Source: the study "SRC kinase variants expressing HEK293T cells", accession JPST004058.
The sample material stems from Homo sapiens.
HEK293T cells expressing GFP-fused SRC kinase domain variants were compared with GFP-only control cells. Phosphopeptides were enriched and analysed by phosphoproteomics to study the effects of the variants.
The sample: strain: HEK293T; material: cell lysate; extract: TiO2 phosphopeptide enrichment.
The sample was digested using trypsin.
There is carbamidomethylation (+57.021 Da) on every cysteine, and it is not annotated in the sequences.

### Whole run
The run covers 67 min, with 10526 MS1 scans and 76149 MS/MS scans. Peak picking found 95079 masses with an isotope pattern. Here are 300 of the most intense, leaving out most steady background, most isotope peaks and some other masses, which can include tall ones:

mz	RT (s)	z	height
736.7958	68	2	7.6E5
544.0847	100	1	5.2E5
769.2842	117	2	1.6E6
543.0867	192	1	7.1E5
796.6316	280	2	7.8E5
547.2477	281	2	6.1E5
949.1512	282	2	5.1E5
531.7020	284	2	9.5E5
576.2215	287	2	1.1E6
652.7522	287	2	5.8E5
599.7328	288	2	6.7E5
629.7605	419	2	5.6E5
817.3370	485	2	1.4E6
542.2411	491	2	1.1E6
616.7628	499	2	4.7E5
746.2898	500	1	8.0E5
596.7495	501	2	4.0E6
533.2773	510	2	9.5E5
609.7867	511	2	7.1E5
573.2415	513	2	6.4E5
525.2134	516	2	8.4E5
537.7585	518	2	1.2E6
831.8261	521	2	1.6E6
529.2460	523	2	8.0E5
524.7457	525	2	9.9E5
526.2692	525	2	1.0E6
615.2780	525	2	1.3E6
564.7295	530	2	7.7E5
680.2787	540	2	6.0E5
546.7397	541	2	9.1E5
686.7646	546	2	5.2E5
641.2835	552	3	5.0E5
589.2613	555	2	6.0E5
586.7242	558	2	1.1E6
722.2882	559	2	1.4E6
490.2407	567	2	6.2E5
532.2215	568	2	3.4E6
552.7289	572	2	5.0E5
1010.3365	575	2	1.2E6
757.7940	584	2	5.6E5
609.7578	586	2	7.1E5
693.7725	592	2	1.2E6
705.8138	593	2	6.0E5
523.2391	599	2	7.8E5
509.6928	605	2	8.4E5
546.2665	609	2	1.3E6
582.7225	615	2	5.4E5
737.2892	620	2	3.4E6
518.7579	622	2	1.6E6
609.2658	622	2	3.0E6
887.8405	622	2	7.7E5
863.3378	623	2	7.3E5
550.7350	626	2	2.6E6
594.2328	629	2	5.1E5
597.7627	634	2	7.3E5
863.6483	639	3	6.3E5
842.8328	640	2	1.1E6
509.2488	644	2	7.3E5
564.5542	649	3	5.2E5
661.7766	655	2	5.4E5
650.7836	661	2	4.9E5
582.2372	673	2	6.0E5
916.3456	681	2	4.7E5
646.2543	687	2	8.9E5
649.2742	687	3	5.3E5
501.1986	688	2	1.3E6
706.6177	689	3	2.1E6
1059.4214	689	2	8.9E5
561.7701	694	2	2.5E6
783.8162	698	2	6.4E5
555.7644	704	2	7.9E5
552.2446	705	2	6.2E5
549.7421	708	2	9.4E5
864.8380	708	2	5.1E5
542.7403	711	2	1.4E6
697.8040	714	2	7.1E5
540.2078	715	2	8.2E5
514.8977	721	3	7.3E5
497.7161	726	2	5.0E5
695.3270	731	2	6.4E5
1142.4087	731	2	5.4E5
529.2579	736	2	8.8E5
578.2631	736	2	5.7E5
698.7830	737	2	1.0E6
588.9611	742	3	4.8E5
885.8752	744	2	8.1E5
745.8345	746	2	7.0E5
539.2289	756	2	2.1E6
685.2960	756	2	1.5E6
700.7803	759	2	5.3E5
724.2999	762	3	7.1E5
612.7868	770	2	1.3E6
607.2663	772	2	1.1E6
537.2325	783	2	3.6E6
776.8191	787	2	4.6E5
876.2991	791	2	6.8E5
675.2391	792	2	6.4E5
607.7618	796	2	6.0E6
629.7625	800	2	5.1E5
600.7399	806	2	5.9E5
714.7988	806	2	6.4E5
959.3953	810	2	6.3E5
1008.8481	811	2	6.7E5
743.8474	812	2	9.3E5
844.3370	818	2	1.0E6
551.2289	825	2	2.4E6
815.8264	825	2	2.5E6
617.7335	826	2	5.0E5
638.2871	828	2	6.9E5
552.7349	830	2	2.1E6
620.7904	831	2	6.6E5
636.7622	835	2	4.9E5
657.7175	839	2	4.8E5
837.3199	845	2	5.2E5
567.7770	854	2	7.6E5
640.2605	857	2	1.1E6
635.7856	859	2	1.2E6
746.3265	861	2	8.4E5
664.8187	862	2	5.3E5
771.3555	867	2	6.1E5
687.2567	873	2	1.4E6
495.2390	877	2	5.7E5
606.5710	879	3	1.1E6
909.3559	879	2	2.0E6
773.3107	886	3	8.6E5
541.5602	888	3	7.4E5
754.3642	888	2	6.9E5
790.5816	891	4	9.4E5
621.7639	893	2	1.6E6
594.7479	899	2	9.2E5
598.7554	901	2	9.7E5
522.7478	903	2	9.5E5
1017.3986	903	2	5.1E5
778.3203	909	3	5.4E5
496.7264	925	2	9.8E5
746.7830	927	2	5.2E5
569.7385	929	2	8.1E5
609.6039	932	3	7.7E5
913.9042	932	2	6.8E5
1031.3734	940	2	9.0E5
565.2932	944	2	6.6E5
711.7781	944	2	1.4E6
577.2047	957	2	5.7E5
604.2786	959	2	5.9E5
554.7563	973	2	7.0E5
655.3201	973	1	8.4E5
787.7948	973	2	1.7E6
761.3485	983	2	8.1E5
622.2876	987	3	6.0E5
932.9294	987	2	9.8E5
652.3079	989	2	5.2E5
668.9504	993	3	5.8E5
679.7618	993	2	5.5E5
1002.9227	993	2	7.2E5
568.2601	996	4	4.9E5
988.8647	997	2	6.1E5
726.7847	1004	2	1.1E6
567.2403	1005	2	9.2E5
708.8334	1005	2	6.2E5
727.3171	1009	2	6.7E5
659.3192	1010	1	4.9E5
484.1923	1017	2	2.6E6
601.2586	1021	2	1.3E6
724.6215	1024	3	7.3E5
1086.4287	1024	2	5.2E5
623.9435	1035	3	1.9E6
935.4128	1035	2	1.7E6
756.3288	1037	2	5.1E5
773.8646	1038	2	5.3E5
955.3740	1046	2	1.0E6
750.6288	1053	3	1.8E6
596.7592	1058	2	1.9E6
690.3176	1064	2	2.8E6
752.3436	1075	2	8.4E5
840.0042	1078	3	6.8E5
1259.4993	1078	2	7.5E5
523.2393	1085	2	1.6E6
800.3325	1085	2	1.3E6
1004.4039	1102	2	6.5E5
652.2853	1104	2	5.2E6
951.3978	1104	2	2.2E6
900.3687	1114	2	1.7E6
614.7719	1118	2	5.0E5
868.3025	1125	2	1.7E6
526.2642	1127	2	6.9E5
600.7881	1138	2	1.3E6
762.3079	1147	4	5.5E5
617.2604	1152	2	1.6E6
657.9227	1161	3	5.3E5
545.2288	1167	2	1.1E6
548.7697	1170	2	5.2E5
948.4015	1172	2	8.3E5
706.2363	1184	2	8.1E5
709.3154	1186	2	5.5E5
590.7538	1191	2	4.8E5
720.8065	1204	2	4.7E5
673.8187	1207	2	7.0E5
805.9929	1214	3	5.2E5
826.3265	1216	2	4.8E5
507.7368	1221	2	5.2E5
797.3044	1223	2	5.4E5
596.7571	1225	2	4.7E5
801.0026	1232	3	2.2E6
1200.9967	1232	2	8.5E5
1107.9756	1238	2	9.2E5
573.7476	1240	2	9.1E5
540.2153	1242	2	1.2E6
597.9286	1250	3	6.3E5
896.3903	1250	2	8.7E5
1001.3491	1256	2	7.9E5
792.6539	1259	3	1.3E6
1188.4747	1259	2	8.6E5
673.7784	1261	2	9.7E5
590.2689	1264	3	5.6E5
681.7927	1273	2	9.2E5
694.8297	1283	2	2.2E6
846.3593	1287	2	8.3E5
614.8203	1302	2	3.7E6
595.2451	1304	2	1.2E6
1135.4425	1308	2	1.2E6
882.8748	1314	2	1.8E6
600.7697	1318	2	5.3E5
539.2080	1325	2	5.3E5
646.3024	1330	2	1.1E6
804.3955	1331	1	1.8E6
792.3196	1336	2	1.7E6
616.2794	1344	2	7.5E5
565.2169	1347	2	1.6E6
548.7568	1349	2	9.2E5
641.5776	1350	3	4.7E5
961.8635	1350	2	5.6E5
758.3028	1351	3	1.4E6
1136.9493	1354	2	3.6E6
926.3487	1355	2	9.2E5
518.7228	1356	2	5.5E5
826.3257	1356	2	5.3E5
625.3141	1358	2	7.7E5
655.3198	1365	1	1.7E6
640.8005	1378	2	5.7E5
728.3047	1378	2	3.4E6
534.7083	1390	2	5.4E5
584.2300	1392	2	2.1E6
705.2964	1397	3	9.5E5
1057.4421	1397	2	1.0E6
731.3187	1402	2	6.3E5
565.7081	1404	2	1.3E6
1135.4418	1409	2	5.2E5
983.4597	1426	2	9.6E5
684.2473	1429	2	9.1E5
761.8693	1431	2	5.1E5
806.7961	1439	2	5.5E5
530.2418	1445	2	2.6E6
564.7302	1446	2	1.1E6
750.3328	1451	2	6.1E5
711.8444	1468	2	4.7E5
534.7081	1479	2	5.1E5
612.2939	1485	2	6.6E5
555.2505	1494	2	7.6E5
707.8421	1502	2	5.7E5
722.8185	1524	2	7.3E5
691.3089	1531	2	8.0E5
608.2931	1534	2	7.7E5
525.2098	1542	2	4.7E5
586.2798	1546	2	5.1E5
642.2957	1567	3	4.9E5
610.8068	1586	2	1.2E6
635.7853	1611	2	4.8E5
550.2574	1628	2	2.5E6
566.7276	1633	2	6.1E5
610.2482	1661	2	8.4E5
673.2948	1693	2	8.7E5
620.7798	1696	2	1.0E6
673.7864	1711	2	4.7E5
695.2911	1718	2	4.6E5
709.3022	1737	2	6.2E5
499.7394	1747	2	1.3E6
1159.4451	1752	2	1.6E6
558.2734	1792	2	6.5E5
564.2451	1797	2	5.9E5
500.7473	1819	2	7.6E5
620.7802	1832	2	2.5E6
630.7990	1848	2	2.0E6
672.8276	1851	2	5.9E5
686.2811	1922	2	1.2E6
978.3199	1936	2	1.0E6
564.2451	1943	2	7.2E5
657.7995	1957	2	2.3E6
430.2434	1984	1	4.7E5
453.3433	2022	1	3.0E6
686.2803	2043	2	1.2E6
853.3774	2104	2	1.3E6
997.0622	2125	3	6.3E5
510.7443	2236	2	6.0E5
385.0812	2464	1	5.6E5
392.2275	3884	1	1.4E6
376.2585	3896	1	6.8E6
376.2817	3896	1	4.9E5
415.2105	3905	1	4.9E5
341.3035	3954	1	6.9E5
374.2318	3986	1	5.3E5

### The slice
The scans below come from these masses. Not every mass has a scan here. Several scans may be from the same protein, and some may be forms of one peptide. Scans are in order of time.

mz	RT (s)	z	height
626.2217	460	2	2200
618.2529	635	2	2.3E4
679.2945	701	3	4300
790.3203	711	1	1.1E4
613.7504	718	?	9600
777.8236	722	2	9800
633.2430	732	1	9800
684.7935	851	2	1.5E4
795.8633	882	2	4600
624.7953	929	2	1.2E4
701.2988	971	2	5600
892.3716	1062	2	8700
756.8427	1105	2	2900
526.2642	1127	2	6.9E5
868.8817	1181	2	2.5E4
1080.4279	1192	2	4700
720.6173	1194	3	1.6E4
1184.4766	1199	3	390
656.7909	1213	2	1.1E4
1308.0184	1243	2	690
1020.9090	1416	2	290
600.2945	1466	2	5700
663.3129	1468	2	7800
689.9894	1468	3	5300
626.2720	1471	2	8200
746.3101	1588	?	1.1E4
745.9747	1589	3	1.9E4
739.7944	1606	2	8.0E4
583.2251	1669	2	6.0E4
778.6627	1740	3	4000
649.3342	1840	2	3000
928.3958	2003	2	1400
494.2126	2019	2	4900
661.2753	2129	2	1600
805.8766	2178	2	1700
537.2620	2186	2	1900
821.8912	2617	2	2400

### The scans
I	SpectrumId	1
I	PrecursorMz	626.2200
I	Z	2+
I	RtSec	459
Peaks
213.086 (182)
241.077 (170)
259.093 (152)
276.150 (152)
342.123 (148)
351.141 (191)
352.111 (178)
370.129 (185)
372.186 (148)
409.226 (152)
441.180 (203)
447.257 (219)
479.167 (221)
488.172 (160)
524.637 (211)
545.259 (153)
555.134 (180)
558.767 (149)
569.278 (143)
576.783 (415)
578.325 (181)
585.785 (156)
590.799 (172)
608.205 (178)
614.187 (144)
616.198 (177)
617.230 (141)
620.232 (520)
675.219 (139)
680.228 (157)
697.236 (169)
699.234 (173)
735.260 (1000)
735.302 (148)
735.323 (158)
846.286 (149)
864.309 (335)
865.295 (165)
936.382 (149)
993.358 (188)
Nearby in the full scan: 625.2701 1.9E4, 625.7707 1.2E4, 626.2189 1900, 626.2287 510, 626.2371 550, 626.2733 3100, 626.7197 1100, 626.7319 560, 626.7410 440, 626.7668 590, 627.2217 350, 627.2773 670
Explained peaks: 276.15 -> y_2 +EK, 620.23 -> y_4 +TY[Phospho], 735.26 -> y_5 +D, 864.31 -> y_6 +E, 993.36 -> y_7 +E, 259.09 -> b_2 +EE, 846.29 -> y_6-18, 488.17 -> y_7-18^2, 241.08 -> b_2-18, 370.13 -> b_3-18, 614.19 -> b_5-18
Sequence: EEEEDTY[Phospho]EK (confidence 99%)
Source protein: 17S U2 SnRNP complex component HTATSF1 (HTATSF1, O43719)

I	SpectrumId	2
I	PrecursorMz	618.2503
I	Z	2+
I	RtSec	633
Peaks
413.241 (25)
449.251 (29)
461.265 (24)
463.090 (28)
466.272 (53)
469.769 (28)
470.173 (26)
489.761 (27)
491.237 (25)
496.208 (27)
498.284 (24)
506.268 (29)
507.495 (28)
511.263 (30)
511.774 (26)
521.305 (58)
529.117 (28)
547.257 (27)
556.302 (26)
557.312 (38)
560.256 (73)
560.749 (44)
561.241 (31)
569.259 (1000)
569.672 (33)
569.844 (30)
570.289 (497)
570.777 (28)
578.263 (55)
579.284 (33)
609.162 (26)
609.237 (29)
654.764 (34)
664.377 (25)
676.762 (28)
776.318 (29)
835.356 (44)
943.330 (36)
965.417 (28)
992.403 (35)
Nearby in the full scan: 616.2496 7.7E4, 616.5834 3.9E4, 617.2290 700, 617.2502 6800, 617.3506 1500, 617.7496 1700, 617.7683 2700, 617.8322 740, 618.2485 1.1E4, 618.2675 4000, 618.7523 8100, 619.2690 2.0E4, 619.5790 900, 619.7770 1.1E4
Explained peaks: 547.26 -> b_5, 776.32 -> b_7-98, 943.33 -> b_8-18, 496.21 -> b_9-98^2, 569.26 -> precursor-98^2, 609.24 -> precursor-18^2
Sequence: RGFEGS[Phospho]CSQK (confidence 60%); else RGFEGSCS[Phospho]QK (confidence 25%)
Source protein: 17S U2 SnRNP complex component HTATSF1 (HTATSF1, O43719)

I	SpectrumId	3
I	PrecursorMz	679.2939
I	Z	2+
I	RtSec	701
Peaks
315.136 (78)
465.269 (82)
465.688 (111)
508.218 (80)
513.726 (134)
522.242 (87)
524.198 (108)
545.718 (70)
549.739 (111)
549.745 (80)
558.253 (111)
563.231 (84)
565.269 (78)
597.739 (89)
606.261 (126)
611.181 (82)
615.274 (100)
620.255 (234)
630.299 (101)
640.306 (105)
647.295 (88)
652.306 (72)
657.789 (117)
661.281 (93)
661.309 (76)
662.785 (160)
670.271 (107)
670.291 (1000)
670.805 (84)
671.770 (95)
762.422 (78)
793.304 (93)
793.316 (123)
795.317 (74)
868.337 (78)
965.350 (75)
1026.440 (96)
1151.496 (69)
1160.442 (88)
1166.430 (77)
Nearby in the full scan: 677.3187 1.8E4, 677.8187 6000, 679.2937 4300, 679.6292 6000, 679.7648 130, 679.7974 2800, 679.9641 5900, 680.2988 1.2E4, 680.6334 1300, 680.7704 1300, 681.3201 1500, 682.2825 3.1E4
Explained peaks: 793.32 -> y_6, 465.69 -> y_7^2 +H, 315.14 -> b_3 +ENA, 565.27 -> b_5 +LH, 652.31 -> b_6 +S, 1026.44 -> y_8-17, 513.73 -> y_8-17^2, 606.26 -> y_10-17^2, 965.35 -> b_8-17, 597.74 -> b_10-17^2, 630.30 -> precursor-98^2, 670.29 -> precursor-18^2
Sequence: ENALHSY[Phospho]STQK (confidence 80%); else ENALHSYS[Phospho]TQK (confidence 5%)
Source protein: TRIO and F-actin-binding protein (TRIOBP, Q9H2D6)

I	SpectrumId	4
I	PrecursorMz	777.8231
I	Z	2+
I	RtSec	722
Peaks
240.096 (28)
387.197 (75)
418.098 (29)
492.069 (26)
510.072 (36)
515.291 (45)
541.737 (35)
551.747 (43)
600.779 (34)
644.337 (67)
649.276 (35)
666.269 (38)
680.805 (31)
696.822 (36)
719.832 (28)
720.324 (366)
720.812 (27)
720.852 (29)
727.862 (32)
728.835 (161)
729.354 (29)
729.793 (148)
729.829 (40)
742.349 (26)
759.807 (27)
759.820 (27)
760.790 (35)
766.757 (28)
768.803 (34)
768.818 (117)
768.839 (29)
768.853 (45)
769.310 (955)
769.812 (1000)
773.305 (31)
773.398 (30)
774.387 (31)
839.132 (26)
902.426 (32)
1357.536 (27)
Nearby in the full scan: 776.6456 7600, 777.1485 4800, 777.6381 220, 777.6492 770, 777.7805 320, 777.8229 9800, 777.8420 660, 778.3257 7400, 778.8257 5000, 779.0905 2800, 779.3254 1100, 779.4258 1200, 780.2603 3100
Explained peaks: 387.20 -> y_3 +PDR, 515.29 -> y_4 +K, 644.34 -> y_5 +E, 902.43 -> y_7 +EE, 649.28 -> y_10^2 +VES[Phospho], 240.10 -> b_2-18, 728.84 -> precursor-98^2, 768.82 -> precursor-18^2, 769.31 -> precursor-17^2, 769.81 -> precursor-17^2 iso1
Sequence: QEVES[Phospho]EEEKPDR (confidence 90%)
Source protein: Cysteine-rich protein 2-binding protein (KAT14, Q9H8E8)

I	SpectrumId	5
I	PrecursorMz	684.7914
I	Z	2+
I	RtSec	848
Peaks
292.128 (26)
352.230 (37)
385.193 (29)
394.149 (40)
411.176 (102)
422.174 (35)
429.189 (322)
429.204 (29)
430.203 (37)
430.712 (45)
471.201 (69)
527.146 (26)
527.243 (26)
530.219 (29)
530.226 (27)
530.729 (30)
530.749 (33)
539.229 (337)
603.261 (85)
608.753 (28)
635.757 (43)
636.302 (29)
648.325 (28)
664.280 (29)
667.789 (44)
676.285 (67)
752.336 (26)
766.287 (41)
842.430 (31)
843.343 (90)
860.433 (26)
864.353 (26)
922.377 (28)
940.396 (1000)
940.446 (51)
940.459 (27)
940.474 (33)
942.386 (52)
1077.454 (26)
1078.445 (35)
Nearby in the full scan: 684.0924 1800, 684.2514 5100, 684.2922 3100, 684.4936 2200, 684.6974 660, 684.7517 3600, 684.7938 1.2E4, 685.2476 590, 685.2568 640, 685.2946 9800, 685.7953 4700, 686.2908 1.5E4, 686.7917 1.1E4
Explained peaks: 843.34 -> y_7, 422.17 -> y_7^2, 940.40 -> y_8 +P, 1077.45 -> y_9 +H, 539.23 -> y_9^2, 603.26 -> y_10^2 +Q, 292.13 -> b_2 +YQ, 429.19 -> b_3 +H, 752.34 -> b_6 +PPE, 922.38 -> y_8-18, 530.23 -> y_9-18^2, 411.18 -> b_3-18, 676.29 -> precursor-17^2, 530.73 -> y_9-18^2 iso1
Sequence: YQHPPEY[Phospho]GAAR (confidence 99%)
Source protein: Angiomotin (AMOT, Q4VCS5)

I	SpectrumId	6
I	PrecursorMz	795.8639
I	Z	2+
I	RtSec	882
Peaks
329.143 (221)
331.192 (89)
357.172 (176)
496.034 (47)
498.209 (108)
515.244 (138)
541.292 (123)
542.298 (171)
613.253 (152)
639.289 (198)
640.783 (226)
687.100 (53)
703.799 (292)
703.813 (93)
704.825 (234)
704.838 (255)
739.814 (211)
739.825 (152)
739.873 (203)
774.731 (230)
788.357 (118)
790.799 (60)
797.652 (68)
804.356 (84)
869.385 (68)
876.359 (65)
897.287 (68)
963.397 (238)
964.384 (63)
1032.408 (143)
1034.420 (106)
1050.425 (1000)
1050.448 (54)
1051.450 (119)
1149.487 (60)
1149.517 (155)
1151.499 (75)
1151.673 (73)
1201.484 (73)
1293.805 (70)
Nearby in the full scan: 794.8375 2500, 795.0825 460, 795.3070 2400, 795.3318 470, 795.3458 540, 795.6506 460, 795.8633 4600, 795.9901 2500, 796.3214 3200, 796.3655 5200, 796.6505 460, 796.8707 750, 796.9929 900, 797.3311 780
Explained peaks: 876.36 -> y_6, 963.40 -> y_7 +S, 1050.43 -> y_8 +S, 1149.49 -> y_9 +V, 639.29 -> y_10^2 +Q, 703.80 -> y_11^2 +E, 541.29 -> b_5, 1201.48 -> b_10, 1032.41 -> y_8-18, 329.14 -> AEQ internal
Sequence: LAEQVSSY[Phospho]NESKR (confidence 98%)
Source protein: GPALPP motifs-containing protein 1 (GPALPP1, Q8IXQ4)

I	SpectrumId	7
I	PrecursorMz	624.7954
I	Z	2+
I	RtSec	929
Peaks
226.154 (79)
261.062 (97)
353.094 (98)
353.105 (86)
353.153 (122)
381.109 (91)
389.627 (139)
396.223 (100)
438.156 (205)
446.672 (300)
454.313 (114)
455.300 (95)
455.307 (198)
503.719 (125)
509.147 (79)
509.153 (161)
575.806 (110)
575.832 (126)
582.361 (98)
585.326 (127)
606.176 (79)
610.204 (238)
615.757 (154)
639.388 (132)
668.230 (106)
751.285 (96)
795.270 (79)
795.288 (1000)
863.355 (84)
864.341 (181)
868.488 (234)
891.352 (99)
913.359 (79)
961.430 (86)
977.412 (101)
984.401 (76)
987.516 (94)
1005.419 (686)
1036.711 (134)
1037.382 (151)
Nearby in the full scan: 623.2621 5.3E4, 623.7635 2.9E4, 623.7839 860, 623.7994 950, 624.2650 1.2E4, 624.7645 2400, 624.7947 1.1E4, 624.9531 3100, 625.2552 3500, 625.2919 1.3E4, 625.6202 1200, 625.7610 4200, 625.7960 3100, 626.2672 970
Explained peaks: 582.36 -> y_5, 639.39 -> y_6 +G, 868.49 -> y_8 +QT, 509.15 -> b_3 +HY[Phospho]Q, 610.20 -> b_4 +T, 795.29 -> b_6 +GQ, 446.67 -> b_7^2 +P, 1005.42 -> b_8 +L, 226.15 -> y_2-18, 389.63 -> b_6-17^2, 438.16 -> b_7-17^2, 353.11 -> a_2, 575.81 -> precursor-98^2, 396.22 -> GQPL internal
Sequence: HY[Phospho]QTGQPLPK (confidence 99%)
Source protein: Mitochondrial intermediate peptidase (MIPEP, Q99797)

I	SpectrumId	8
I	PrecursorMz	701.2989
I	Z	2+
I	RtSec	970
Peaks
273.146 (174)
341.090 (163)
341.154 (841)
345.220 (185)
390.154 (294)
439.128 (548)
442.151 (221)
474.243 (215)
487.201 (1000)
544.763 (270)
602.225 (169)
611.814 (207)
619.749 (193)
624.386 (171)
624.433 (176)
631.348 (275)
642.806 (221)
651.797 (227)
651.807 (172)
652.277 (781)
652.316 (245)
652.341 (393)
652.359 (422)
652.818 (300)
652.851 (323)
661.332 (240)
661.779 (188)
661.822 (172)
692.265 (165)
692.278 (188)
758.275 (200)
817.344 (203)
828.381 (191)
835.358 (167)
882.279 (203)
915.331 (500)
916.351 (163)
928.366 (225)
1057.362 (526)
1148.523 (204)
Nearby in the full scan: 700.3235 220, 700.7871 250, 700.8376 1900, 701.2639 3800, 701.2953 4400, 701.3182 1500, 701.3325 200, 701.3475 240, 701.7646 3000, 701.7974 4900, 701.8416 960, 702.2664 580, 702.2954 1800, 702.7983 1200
Explained peaks: 345.22 -> y_3 +AVR, 442.15 -> b_4, 1057.36 -> b_8, 652.32 -> precursor-98^2, 692.28 -> precursor-18^2, 652.82 -> precursor-98^2 iso1
Sequence: [Gln->pyro-Glu]-QSNETY[Phospho]RDAVR (confidence 50%); else [Gln->pyro-Glu]-QSNET[Phospho]YRDAVR (confidence 5%)
Source protein: RNA-binding protein 6 (RBM6, P78332), if the peptide is right

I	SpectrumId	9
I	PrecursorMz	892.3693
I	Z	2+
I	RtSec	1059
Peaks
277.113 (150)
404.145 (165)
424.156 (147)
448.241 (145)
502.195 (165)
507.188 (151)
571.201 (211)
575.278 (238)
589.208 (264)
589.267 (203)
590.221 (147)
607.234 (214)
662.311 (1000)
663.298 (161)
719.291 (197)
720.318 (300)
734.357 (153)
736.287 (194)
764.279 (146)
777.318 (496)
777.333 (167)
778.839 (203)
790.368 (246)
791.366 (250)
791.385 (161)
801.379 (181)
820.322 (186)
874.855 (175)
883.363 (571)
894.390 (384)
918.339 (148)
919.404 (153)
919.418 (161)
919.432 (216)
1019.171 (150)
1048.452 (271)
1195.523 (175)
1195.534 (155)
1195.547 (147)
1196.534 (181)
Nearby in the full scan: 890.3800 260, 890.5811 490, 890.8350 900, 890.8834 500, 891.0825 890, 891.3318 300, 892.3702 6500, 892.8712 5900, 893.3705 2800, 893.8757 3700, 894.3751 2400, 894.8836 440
Explained peaks: 575.28 -> y_5, 662.31 -> y_6 +S, 790.37 -> y_8 +GA, 919.42 -> y_9 +E, 1048.45 -> y_10 +E, 1195.52 -> y_11 +F, 777.32 -> y_15^2, 589.21 -> b_6, 736.29 -> b_7 +F, 589.27 -> y_11-18^2, 571.20 -> b_6-18, 883.36 -> precursor-18^2, 791.37 -> y_8 iso1, 1196.53 -> y_11 iso1
Sequence: TEDGGEFEEGASENNAK (confidence 90%)
Source protein: 17S U2 SnRNP complex component HTATSF1 (HTATSF1, O43719)

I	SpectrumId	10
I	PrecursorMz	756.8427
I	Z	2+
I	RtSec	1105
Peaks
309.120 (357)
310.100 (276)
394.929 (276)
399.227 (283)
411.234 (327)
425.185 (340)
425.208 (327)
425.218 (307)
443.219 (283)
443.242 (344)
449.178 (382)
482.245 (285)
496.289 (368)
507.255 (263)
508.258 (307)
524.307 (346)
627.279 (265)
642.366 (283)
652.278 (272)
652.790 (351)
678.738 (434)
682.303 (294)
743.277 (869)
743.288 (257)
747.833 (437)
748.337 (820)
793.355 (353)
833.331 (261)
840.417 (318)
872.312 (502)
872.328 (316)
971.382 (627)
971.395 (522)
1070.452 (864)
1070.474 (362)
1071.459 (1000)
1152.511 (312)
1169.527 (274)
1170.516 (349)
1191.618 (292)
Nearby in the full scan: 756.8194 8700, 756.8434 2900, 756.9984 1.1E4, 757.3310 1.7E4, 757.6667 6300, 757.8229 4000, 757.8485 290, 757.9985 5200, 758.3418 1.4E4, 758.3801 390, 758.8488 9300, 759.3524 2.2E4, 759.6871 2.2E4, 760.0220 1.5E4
Explained peaks: 743.28 -> y_5, 872.31 -> y_6 +E, 971.38 -> y_7 +V, 1070.45 -> y_8 +V, 1169.53 -> y_9 +V, 443.22 -> b_4, 482.25 -> y_4-18, 1152.51 -> y_9-17, 627.28 -> y_10-17^2, 425.22 -> b_4-18, 747.83 -> precursor-18^2, 748.34 -> precursor-17^2, 1071.46 -> y_8 iso1
Sequence: NQTVVVEY[Phospho]THDK (confidence 90%)
Source protein: E3 ubiquitin-protein ligase pellino homolog 2 (PELI2, Q9HAT8)

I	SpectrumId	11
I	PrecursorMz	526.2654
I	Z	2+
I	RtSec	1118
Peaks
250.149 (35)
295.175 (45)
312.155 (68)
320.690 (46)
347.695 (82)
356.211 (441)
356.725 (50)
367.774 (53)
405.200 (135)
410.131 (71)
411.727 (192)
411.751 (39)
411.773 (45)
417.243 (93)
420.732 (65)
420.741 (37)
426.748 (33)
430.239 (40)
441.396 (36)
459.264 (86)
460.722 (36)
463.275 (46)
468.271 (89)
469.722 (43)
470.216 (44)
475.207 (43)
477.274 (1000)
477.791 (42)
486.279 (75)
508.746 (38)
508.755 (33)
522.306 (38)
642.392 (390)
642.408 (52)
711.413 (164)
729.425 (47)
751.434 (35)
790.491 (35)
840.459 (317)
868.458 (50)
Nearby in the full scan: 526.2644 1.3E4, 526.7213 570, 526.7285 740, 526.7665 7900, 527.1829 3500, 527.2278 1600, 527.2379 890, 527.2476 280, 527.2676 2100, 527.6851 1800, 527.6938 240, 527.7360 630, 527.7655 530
Explained peaks: 417.24 -> y_3 +LER, 642.39 -> y_5 +PK, 405.20 -> y_6^2 +S[Phospho], 469.72 -> y_7^2 +E, 410.13 -> b_3 +IES[Phospho], 711.41 -> y_6-98, 356.21 -> y_6-98^2, 840.46 -> y_7-98, 420.73 -> y_7-98^2, 460.72 -> y_7-18^2, 312.16 -> b_3-98, 477.27 -> precursor-98^2
Sequence: IES[Phospho]PKLER (confidence 99%)
Source protein: Heat shock protein 105 kDa (HSPH1, Q92598)

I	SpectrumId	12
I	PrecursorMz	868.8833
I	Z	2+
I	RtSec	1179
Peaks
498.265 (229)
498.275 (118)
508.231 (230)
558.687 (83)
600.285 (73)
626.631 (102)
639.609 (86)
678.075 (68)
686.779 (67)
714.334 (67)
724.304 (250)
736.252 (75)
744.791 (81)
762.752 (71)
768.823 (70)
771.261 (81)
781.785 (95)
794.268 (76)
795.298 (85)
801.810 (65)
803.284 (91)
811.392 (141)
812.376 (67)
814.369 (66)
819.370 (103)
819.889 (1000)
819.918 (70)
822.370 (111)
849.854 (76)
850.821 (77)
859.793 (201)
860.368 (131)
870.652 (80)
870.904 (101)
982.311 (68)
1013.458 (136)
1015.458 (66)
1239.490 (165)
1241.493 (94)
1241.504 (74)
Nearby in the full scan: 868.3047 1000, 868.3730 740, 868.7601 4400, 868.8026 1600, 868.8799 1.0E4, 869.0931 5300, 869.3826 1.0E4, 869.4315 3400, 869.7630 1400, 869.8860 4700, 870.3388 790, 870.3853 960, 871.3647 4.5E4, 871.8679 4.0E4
Explained peaks: 498.27 -> y_4, 714.33 -> y_6 +TD, 1013.46 -> y_9 +PSD, 508.23 -> b_4, 724.30 -> b_6 +SE, 1239.49 -> b_11, 819.89 -> precursor-98^2, 860.37 -> precursor-17^2
Sequence: RAS[Phospho]ISEPSDTDPEPR (confidence 55%); else RASIS[Phospho]EPSDTDPEPR (confidence 30%)
Source protein: Serine/threonine-protein kinase 11-interacting protein (STK11IP, Q8N1F8)

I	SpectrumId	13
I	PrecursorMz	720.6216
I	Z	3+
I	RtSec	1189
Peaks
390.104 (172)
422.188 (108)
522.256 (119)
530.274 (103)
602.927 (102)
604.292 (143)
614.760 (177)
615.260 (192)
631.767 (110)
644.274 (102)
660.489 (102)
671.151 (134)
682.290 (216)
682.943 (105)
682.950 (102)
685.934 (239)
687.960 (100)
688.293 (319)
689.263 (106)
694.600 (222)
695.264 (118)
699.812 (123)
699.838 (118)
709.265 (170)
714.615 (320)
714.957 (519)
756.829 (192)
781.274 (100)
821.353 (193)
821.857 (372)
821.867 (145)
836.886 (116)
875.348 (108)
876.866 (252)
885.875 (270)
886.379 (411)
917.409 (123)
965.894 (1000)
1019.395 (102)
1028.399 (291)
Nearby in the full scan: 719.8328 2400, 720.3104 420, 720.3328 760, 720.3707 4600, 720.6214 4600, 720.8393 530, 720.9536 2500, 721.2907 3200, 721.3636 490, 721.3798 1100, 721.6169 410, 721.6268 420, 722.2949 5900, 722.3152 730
Explained peaks: 604.29 -> y_5, 614.76 -> y_10^2, 699.81 -> y_12^2 +GL, 756.83 -> y_13^2 +N, 821.35 -> y_14^2 +E, 885.88 -> y_15^2 +E, 965.89 -> y_16^2 +C, 390.10 -> b_3 +NDC, 836.89 -> y_15-98^2, 876.87 -> y_15-18^2, 687.96 -> precursor-98^3, 714.62 -> precursor-18^3, 615.26 -> y_10^2 iso1, 821.86 -> y_14^2 iso1, 886.38 -> y_15^2 iso1
Sequence: NDCEENGLAKES[Phospho]EDDLNK (confidence 90%)
Source protein: 17S U2 SnRNP complex component HTATSF1 (HTATSF1, O43719)

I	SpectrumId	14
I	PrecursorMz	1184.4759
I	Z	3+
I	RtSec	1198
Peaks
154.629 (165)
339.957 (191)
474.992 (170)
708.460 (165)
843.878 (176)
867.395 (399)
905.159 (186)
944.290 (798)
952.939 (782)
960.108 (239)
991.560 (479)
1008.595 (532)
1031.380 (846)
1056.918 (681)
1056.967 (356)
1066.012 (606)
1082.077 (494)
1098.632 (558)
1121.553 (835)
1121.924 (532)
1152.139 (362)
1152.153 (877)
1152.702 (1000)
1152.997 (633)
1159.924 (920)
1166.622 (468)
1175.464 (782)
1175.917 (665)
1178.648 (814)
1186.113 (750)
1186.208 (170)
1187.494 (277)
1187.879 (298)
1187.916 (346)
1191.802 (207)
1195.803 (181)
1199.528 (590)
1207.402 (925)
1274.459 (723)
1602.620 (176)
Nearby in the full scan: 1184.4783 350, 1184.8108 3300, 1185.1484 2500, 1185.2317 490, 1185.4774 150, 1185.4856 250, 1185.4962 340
Explained peaks: none
Sequence: not identified

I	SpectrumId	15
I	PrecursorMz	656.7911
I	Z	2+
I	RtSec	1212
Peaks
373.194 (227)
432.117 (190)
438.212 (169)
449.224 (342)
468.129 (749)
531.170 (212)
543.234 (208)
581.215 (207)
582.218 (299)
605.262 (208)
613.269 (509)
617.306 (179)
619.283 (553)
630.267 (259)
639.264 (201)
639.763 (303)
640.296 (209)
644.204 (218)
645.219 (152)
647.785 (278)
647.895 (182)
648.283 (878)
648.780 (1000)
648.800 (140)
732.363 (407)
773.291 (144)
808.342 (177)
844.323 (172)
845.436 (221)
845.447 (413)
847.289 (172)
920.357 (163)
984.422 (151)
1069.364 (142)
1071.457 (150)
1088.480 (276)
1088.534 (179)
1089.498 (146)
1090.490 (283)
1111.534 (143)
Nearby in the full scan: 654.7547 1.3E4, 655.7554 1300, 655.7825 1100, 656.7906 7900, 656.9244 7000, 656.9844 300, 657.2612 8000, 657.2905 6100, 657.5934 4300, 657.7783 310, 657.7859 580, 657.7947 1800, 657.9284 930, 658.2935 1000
Explained peaks: 619.28 -> y_5, 732.36 -> y_6 +L, 845.45 -> y_7 +L, 1088.48 -> y_8 +Y[Phospho], 613.27 -> y_9^2 +H, 468.13 -> b_3 +SHY[Phospho], 581.22 -> b_4 +L, 808.34 -> b_6 +LN, 1071.46 -> y_8-17, 920.36 -> b_7-17, 647.79 -> precursor-18^2, 648.28 -> precursor-17^2, 648.78 -> precursor-17^2 iso1
Sequence: SHY[Phospho]LLNESNR (confidence 99%)
Source protein: Histone-lysine N-methyltransferase NSD3 (NSD3, Q9BZ95)

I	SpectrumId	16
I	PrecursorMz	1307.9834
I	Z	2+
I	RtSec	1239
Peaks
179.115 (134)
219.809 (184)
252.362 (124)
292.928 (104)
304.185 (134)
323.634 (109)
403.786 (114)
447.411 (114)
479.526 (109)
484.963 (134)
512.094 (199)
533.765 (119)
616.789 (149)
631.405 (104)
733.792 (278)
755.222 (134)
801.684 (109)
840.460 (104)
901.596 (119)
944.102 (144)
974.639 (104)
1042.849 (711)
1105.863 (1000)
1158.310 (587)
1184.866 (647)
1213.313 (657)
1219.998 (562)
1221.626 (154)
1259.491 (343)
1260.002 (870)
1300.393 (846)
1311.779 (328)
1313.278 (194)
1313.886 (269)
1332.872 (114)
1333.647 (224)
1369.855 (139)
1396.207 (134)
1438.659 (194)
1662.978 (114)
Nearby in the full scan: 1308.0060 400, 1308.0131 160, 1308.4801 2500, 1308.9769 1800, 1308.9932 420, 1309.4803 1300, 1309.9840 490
Explained peaks: none
Sequence: unassigned

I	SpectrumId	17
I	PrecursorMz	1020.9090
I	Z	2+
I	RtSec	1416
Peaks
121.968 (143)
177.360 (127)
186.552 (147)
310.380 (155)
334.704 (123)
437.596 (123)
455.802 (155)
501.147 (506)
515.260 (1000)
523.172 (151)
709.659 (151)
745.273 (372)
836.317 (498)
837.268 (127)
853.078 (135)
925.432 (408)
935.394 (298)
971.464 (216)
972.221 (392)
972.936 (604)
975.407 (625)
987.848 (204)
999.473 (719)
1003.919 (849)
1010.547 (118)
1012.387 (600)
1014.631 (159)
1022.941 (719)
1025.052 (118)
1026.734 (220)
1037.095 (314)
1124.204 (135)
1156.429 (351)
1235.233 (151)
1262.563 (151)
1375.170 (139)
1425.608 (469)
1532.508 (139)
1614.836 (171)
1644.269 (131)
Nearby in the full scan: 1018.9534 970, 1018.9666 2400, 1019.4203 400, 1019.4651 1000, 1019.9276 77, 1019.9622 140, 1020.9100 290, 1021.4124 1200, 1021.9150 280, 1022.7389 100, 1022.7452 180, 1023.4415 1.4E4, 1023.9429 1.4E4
Explained peaks: 515.26 -> y_5, 999.47 -> y_9, 1425.61 -> y_12 +ECH, 745.27 -> b_5, 1012.39 -> precursor-17^2
Sequence: MLQY[Phospho]ECHPQVCPAGDR (confidence 90%)
Source protein: Histone-lysine N-methyltransferase NSD3 (NSD3, Q9BZ95)

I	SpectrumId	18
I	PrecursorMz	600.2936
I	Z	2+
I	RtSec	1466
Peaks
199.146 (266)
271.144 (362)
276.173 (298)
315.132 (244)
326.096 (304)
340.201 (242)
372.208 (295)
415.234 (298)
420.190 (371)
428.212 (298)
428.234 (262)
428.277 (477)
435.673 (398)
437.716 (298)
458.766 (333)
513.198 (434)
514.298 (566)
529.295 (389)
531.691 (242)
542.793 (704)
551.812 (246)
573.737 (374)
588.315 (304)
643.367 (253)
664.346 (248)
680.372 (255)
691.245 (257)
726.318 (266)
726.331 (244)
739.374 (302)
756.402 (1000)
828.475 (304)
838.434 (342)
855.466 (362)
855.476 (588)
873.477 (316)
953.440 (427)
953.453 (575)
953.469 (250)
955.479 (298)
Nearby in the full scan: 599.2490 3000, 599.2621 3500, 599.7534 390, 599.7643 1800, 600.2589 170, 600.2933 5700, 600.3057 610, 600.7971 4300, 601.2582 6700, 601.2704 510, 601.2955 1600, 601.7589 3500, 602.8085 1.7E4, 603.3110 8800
Explained peaks: 513.20 -> y_4, 726.32 -> y_6 +NV, 953.44 -> y_8 +VQ, 588.32 -> b_5, 415.23 -> y_4-98, 514.30 -> y_5-98, 855.47 -> y_8-98, 428.23 -> y_8-98^2, 756.40 -> b_7-98
Sequence: FVVQNVS[Phospho]AQK (confidence 99%)
Source protein: Heat shock protein 105 kDa (HSPH1, Q92598)

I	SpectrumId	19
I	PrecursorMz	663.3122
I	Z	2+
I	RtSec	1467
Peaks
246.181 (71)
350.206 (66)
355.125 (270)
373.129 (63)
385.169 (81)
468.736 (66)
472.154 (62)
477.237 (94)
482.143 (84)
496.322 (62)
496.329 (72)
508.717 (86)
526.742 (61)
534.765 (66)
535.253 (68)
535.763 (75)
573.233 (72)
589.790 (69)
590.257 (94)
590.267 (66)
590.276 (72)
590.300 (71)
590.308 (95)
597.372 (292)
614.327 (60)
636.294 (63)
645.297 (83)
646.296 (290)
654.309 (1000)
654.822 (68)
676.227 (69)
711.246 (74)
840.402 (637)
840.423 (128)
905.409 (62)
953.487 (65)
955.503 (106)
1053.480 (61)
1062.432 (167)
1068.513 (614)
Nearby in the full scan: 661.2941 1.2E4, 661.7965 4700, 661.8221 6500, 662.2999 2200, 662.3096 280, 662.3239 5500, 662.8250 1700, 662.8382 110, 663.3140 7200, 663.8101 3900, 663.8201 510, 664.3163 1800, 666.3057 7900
Explained peaks: 246.18 -> y_2 +VK, 496.32 -> y_4 +HL, 597.37 -> y_5 +T, 840.40 -> y_6 +Y[Phospho], 953.49 -> y_7 +I, 1068.51 -> y_8 +D, 534.77 -> y_8^2, 590.26 -> b_9^2, 468.74 -> y_7-17^2, 589.79 -> y_9-18^2, 590.28 -> y_9-17^2, 355.13 -> b_3-18, 1062.43 -> b_8-18, 614.33 -> precursor-98^2, 654.31 -> precursor-18^2, 482.14 -> Y[Phospho]TH internal
Sequence: EQDIY[Phospho]THLVK (confidence 99%)
Source protein: CDK5 regulatory subunit-associated protein 2 (CDK5RAP2, Q96SN8)

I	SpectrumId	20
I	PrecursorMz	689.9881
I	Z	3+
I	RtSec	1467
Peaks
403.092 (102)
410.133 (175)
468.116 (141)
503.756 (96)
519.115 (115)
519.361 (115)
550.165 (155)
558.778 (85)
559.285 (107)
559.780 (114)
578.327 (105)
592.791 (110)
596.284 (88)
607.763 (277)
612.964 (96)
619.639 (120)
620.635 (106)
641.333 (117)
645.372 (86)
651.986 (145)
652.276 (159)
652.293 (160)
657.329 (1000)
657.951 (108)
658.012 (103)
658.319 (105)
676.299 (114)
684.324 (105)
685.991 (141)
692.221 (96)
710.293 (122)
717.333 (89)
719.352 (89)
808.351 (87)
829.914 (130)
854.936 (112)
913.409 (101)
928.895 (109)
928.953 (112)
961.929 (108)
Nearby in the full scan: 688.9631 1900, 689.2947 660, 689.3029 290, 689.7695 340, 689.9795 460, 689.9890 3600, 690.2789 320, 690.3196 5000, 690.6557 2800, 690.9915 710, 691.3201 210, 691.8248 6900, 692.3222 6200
Explained peaks: 596.28 -> y_10^2, 717.33 -> y_12^2 +LE, 829.91 -> y_14^2 +PK, 913.41 -> y_15^2 +S[Phospho], 410.13 -> b_3 +IES[Phospho], 607.76 -> b_9^2, 652.29 -> y_11-17^2, 928.95 -> y_16-98^2, 558.78 -> b_9-98^2, 854.94 -> b_15-98^2, 657.33 -> precursor-98^3, 684.32 -> precursor-17^3, 559.29 -> b_9-98^2 iso1
Sequence: IES[Phospho]PKLERT[Phospho]PNGPNIDK (confidence 90%)
Source protein: Heat shock protein 105 kDa (HSPH1, Q92598)

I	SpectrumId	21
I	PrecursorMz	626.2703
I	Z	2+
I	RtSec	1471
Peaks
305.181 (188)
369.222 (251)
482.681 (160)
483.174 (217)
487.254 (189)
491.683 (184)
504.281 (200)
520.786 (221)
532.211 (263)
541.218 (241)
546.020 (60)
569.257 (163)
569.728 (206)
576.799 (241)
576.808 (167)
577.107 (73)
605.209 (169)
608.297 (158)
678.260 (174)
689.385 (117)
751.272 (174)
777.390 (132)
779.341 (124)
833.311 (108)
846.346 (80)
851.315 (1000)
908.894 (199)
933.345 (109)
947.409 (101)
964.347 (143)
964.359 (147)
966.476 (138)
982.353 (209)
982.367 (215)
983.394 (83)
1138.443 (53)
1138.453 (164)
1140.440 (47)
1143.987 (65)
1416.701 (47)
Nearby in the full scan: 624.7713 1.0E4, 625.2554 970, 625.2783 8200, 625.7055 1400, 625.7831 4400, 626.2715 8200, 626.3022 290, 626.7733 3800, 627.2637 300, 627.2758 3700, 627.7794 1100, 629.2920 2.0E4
Explained peaks: 305.18 -> y_3 +TGK, 851.32 -> y_7, 982.35 -> y_8 +M, 491.68 -> y_8^2, 541.22 -> y_9^2 +V, 1138.45 -> y_10 +G, 569.73 -> y_10^2, 833.31 -> y_7-18, 964.35 -> y_8-18, 482.68 -> y_8-18^2, 483.17 -> y_8-17^2, 532.21 -> y_9-18^2
Sequence: LGVMTY[Phospho]SDTGK (confidence 95%)
Source protein: ATP-dependent zinc metalloprotease YME1L1 (YME1L1, Q96TA2)

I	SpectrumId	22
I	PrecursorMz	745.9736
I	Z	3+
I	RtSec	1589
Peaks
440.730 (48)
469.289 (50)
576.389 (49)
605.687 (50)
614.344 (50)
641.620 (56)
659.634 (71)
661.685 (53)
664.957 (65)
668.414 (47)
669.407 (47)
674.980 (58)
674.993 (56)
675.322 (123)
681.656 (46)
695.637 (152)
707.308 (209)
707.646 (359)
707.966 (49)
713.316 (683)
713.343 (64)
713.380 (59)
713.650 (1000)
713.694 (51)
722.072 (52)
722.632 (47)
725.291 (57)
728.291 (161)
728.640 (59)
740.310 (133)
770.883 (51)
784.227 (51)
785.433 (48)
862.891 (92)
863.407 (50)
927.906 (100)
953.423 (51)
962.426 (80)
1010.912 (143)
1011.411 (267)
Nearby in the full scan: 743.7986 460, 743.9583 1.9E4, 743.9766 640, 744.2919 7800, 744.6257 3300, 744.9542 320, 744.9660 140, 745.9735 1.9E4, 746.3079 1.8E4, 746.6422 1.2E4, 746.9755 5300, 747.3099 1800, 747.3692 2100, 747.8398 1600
Explained peaks: 469.29 -> y_4, 669.41 -> y_6 +LS, 862.89 -> y_15^2, 1010.91 -> y_17^2 +S[Phospho]E, 713.32 -> precursor-98^3, 740.31 -> precursor-17^3, 713.65 -> precursor-98^3 iso1, 1011.41 -> y_17^2 iso1
Sequence: SQS[Phospho]ESSDEVT[Phospho]ELDLSHGKK (confidence 10%); else SQS[Phospho]ES[Phospho]SDEVTELDLSHGKK (confidence 10%); else SQS[Phospho]ESS[Phospho]DEVTELDLSHGKK (confidence 10%); else SQS[Phospho]ESSDEVTELDLS[Phospho]HGKK (confidence 5%)
Source protein: C2 domain-containing protein 5 (C2CD5, Q86YS7), if the peptide is right

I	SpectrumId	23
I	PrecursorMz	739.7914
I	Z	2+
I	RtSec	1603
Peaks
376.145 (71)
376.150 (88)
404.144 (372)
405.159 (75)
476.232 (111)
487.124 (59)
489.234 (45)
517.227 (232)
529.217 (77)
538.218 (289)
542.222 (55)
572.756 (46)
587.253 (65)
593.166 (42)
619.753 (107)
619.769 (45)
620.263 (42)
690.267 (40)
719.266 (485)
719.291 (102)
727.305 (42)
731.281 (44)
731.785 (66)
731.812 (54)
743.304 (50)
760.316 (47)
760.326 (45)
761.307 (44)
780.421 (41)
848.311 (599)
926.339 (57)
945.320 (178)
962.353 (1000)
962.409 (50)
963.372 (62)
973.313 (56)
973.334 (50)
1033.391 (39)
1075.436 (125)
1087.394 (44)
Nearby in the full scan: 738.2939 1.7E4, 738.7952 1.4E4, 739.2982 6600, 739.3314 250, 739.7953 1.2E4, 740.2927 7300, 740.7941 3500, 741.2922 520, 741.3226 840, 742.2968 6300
Explained peaks: 476.23 -> y_4, 719.27 -> y_5 +Y[Phospho], 848.31 -> y_6 +E, 962.35 -> y_7 +N, 1075.44 -> y_8 +L, 538.22 -> y_8^2, 619.75 -> y_9^2 +Y, 404.14 -> b_3 +[Gln->pyro-Glu]-QEY, 517.23 -> b_4 +L, 760.32 -> b_6 +NE, 945.32 -> y_7-17, 529.22 -> y_8-18^2, 376.15 -> a_3, 489.23 -> a_4, 731.28 -> precursor-17^2, 487.12 -> NEY[Phospho] internal, 731.79 -> precursor-17^2 iso1
Sequence: [Gln->pyro-Glu]-QEYLNEY[Phospho]EAEK (confidence 99%)
Source protein: SWI/SNF-related matrix-associated actin-dependent regulator of chromatin subfamily E member 1 (SMARCE1, Q969G3)

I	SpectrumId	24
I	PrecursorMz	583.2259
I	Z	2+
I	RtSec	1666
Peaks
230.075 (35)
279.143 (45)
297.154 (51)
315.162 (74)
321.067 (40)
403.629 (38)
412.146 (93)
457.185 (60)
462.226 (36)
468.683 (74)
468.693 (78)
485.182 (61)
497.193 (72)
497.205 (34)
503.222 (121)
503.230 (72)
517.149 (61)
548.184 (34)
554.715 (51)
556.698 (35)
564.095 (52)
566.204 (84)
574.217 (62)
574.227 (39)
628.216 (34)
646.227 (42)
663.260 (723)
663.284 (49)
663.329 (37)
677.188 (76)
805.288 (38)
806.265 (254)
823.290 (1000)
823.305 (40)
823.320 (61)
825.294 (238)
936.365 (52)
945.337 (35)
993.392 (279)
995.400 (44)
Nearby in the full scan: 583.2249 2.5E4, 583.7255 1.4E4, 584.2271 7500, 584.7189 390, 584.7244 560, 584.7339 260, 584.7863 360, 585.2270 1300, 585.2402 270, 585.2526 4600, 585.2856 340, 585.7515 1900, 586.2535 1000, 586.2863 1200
Explained peaks: 503.23 -> y_3 +Y[Phospho]LK, 663.26 -> y_4 +C, 823.29 -> y_5 +C, 412.15 -> y_5^2, 936.37 -> y_6 +L, 468.69 -> y_6^2, 993.39 -> y_7 +G, 497.21 -> y_7^2, 554.72 -> y_8^2 +D, 230.08 -> b_3 +GDG, 646.23 -> y_4-17, 806.27 -> y_5-17, 403.63 -> y_5-17^2, 485.18 -> b_5-18, 574.22 -> precursor-18^2, 321.07 -> CC internal, 677.19 -> LCCY[Phospho] internal
Sequence: GDGLCCY[Phospho]LK (confidence 99%)
Source protein: 17S U2 SnRNP complex component HTATSF1 (HTATSF1, O43719)

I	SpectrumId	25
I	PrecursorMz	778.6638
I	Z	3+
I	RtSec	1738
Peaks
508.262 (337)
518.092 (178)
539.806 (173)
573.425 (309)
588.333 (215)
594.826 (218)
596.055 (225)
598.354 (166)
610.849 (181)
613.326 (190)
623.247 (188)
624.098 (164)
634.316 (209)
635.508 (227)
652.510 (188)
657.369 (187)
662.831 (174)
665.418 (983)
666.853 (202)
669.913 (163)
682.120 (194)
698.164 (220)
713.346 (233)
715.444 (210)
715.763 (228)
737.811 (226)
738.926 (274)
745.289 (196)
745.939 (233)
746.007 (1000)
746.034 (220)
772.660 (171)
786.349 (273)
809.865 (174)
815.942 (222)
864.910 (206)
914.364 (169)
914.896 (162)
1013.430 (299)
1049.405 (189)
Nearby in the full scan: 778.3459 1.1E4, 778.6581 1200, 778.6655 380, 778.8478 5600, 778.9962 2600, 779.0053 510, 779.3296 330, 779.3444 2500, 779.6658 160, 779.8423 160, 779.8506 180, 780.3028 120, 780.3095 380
Explained peaks: none
Sequence: unidentified

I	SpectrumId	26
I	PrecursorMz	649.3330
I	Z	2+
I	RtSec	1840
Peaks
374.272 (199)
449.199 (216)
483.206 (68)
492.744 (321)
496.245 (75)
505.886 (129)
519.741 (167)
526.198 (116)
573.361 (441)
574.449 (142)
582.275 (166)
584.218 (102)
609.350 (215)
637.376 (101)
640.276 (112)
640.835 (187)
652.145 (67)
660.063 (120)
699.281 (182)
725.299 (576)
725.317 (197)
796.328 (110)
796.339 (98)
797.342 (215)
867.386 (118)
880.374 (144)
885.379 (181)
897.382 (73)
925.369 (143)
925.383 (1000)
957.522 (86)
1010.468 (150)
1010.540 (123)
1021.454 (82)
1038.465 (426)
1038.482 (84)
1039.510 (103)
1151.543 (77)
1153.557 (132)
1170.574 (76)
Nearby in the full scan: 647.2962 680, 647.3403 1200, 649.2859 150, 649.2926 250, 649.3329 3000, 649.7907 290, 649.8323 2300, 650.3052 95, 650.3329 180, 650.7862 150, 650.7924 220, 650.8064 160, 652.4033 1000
Explained peaks: 573.36 -> y_5, 725.30 -> b_5, 796.34 -> b_6 +A, 925.38 -> b_7 +E, 1038.47 -> b_8 +I, 519.74 -> b_8^2, 1151.54 -> b_9 +I, 1010.47 -> y_8-18, 897.38 -> a_7
Sequence: RLY[Phospho]PDAEIIK (confidence 95%)
Source protein: Histone-lysine N-methyltransferase NSD3 (NSD3, Q9BZ95)

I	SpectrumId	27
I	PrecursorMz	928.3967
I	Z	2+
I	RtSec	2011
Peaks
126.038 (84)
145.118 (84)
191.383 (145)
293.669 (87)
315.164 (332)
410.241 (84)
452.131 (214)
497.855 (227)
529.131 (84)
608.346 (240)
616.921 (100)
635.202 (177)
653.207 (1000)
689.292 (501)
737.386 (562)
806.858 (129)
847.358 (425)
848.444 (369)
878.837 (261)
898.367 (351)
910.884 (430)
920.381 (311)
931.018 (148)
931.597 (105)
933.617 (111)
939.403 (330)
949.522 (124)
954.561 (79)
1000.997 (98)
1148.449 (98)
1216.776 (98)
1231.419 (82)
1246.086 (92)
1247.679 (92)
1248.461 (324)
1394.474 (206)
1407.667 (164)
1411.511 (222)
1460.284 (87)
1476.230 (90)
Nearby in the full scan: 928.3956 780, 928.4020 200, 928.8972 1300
Explained peaks: 608.35 -> y_5, 452.13 -> b_3 +AY[Phospho]H, 653.21 -> b_5 +NS, 1248.46 -> b_10, 1411.51 -> b_11 +Y, 315.16 -> y_3-17, 635.20 -> b_5-18, 1231.42 -> b_10-17, 1394.47 -> b_11-17
Sequence: AY[Phospho]HNSPAY[Phospho]LAYINAK (confidence 90%)
Source protein: SWI/SNF-related matrix-associated actin-dependent regulator of chromatin subfamily E member 1 (SMARCE1, Q969G3)

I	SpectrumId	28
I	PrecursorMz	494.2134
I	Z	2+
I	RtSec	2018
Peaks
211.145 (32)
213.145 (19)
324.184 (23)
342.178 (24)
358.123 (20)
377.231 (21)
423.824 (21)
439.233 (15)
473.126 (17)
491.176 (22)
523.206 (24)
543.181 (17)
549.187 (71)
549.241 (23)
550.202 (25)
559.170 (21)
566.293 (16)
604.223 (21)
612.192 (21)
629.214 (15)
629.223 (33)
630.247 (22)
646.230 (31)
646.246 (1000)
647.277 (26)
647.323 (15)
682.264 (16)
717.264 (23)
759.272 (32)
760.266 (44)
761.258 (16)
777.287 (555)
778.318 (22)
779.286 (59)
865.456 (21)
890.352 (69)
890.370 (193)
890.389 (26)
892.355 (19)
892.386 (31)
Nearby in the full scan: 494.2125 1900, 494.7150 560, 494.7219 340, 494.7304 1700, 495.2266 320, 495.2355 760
Explained peaks: 549.19 -> y_3 +Y[Phospho]MR, 646.25 -> y_4 +P, 777.29 -> y_5 +M, 890.37 -> y_6 +L, 211.15 -> b_2 +PL, 342.18 -> b_3 +M, 439.23 -> b_4 +P, 682.26 -> b_5 +Y[Phospho], 629.21 -> y_4-17, 760.27 -> y_5-17
Sequence: PLMPY[Phospho]MR (confidence 99%)
Source protein: SWI/SNF-related matrix-associated actin-dependent regulator of chromatin subfamily E member 1 (SMARCE1, Q969G3)

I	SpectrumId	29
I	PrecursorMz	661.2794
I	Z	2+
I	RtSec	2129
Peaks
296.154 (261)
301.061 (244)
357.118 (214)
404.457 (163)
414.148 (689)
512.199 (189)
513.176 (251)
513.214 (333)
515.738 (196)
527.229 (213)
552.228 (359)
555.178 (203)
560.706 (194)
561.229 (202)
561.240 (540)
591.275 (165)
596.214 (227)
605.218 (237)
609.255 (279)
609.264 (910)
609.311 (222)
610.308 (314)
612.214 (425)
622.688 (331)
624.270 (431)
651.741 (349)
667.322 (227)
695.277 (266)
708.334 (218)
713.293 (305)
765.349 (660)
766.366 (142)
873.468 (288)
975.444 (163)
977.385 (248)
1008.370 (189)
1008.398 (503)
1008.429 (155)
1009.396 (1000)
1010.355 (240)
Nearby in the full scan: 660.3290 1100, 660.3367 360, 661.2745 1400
Explained peaks: 609.26 -> y_5, 708.33 -> y_6 +V, 765.35 -> y_7 +G, 561.24 -> y_9^2 +LY[Phospho], 713.29 -> b_6, 552.23 -> y_9-18^2, 596.21 -> b_5-18, 695.28 -> b_6-18, 513.21 -> LY[Phospho]GV internal
Sequence: EALY[Phospho]GVFDGDR (confidence 99%)
Source protein: PH domain leucine-rich repeat-containing protein phosphatase 1 (PHLPP1, O60346)

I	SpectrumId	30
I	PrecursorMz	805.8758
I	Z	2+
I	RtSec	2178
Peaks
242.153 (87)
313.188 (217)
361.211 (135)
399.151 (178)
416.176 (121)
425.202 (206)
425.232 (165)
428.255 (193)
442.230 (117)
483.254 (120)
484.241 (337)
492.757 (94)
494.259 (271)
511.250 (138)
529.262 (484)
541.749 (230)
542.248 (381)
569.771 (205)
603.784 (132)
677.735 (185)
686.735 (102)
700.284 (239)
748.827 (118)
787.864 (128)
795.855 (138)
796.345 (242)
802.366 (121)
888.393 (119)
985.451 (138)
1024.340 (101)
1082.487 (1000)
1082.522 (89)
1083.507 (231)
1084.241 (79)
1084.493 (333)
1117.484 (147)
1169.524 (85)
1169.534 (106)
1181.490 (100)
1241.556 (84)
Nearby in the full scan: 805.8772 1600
Explained peaks: 888.39 -> y_6, 985.45 -> y_7 +P, 1082.49 -> y_8 +P, 541.75 -> y_8^2, 1169.52 -> y_9 +S, 442.23 -> b_4, 529.26 -> b_5 +S, 425.20 -> b_4-17, 511.25 -> b_5-18, 313.19 -> LQA internal
Sequence: ELQASPPDLY[Phospho]IER (confidence 90%)
Source protein: CDK2-associated and cullin domain-containing protein 1 (CACUL1, Q86Y37)

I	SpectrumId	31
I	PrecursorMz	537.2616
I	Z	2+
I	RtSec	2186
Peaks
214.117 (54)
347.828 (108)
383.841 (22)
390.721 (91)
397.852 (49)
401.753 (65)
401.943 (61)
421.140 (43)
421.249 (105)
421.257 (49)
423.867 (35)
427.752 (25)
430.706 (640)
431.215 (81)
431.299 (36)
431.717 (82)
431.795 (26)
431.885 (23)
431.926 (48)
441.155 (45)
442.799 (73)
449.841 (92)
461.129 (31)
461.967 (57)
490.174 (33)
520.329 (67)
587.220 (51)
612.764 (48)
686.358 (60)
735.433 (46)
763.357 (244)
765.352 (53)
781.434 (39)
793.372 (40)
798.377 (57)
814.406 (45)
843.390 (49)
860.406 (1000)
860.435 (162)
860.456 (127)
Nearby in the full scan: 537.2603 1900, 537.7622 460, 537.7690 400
Explained peaks: 421.26 -> y_3 +FVR, 520.33 -> y_4 +V, 763.36 -> y_5 +Y[Phospho], 860.41 -> y_6 +P, 430.71 -> y_6^2, 214.12 -> b_2 +NV, 843.39 -> y_6-17, 490.17 -> Y[Phospho]VF internal
Sequence: NVPY[Phospho]VFVR (confidence 95%)
Source protein: NHP2-like protein 1 (SNU13, P55769)

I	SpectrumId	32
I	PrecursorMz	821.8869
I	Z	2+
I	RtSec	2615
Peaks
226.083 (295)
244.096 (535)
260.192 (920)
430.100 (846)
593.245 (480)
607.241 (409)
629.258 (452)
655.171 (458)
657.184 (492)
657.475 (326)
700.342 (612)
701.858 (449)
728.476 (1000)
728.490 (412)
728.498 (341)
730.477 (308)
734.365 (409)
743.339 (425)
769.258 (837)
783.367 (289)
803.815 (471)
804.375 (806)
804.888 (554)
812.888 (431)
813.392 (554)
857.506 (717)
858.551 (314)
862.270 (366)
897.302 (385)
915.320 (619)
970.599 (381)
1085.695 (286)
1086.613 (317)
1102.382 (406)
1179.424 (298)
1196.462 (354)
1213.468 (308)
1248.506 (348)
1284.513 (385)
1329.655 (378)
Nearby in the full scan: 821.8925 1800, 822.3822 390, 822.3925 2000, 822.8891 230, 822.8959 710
Explained peaks: 260.19 -> y_2 +LK, 728.48 -> y_7, 857.51 -> y_8 +E, 970.60 -> y_9 +L, 700.34 -> y_12^2 +AY[Phospho]D, 244.10 -> b_2 +EN, 915.32 -> b_7, 1213.47 -> b_10 +ANL, 1284.51 -> b_11 +A, 226.08 -> b_2-18, 655.17 -> b_5-18, 769.26 -> b_6-17, 897.30 -> b_7-18, 1196.46 -> b_10-17, 812.89 -> precursor-18^2, 813.39 -> precursor-17^2, 430.10 -> AY[Phospho]D internal
Sequence: ENAY[Phospho]DLEANLAVLK (confidence 99%)
Source protein: Eukaryotic translation initiation factor 3 subunit K (EIF3K, Q9UBQ5)

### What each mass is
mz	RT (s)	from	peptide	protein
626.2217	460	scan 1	EEEEDTY[Phospho]EK	HTATSF1
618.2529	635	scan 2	RGFEGS[Phospho]CSQK (site uncertain)	HTATSF1
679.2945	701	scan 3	ENALHSY[Phospho]STQK (site uncertain)	TRIOBP
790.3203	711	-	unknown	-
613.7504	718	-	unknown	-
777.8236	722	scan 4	QEVES[Phospho]EEEKPDR	KAT14
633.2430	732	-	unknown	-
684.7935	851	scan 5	YQHPPEY[Phospho]GAAR	AMOT
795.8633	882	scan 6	LAEQVSSY[Phospho]NESKR	GPALPP1
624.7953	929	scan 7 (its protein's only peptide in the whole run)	HY[Phospho]QTGQPLPK	MIPEP (rests on one peptide)
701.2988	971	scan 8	[Gln->pyro-Glu]-QSNETY[Phospho]RDAVR (uncertain)	RBM6, if the peptide is right
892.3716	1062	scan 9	TEDGGEFEEGASENNAK	HTATSF1
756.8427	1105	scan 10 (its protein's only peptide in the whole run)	NQTVVVEY[Phospho]THDK	PELI2 (rests on one peptide)
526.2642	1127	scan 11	IES[Phospho]PKLER	HSPH1
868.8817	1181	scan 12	RAS[Phospho]ISEPSDTDPEPR (site uncertain)	STK11IP
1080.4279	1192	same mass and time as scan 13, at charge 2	NDCEENGLAKES[Phospho]EDDLNK	HTATSF1
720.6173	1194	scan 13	NDCEENGLAKES[Phospho]EDDLNK	HTATSF1
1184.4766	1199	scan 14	unknown	-
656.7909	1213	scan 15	SHY[Phospho]LLNESNR	NSD3
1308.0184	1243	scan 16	unknown	-
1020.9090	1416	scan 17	MLQY[Phospho]ECHPQVCPAGDR	NSD3
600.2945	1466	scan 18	FVVQNVS[Phospho]AQK	HSPH1
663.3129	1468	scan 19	EQDIY[Phospho]THLVK	CDK5RAP2
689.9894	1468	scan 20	IES[Phospho]PKLERT[Phospho]PNGPNIDK	HSPH1
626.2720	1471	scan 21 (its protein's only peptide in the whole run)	LGVMTY[Phospho]SDTGK	YME1L1 (rests on one peptide)
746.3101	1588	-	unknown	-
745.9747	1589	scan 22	SQS[Phospho]ESSDEVT[Phospho]ELDLSHGKK (only a guess)	C2CD5, if the peptide is right
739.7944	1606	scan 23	[Gln->pyro-Glu]-QEYLNEY[Phospho]EAEK	SMARCE1
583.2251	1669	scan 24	GDGLCCY[Phospho]LK	HTATSF1
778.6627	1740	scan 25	unknown	-
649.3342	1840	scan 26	RLY[Phospho]PDAEIIK	NSD3
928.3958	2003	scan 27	AY[Phospho]HNSPAY[Phospho]LAYINAK	SMARCE1
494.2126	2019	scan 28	PLMPY[Phospho]MR	SMARCE1
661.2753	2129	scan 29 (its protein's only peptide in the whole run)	EALY[Phospho]GVFDGDR	PHLPP1 (rests on one peptide)
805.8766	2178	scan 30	ELQASPPDLY[Phospho]IER	CACUL1
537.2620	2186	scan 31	NVPY[Phospho]VFVR	SNU13
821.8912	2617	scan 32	ENAY[Phospho]DLEANLAVLK	EIF3K

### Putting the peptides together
- Scans 1, 2, 9, 13 and 24: 5 peptides of 17S U2 SnRNP complex component HTATSF1 (HTATSF1, O43719). These scans cover residues 182-190, 434-450, 474-483, 510-527 and 628-636 of its 755 residues.
- Scans 11, 18 and 20: 3 peptides of Heat shock protein 105 kDa (HSPH1, Q92598). These scans cover residues 462-471 and 807-823 of its 858 residues.
- Scans 15, 17 and 26: 3 peptides of Histone-lysine N-methyltransferase NSD3 (NSD3, Q9BZ95). These scans cover residues 889-898, 1118-1133 and 1142-1151 of its 1437 residues.
- Scans 23, 27 and 28: 3 peptides of SWI/SNF-related matrix-associated actin-dependent regulator of chromatin subfamily E member 1 (SMARCE1, Q969G3). These scans cover residues 69-75, 113-123 and 132-146 of its 411 residues.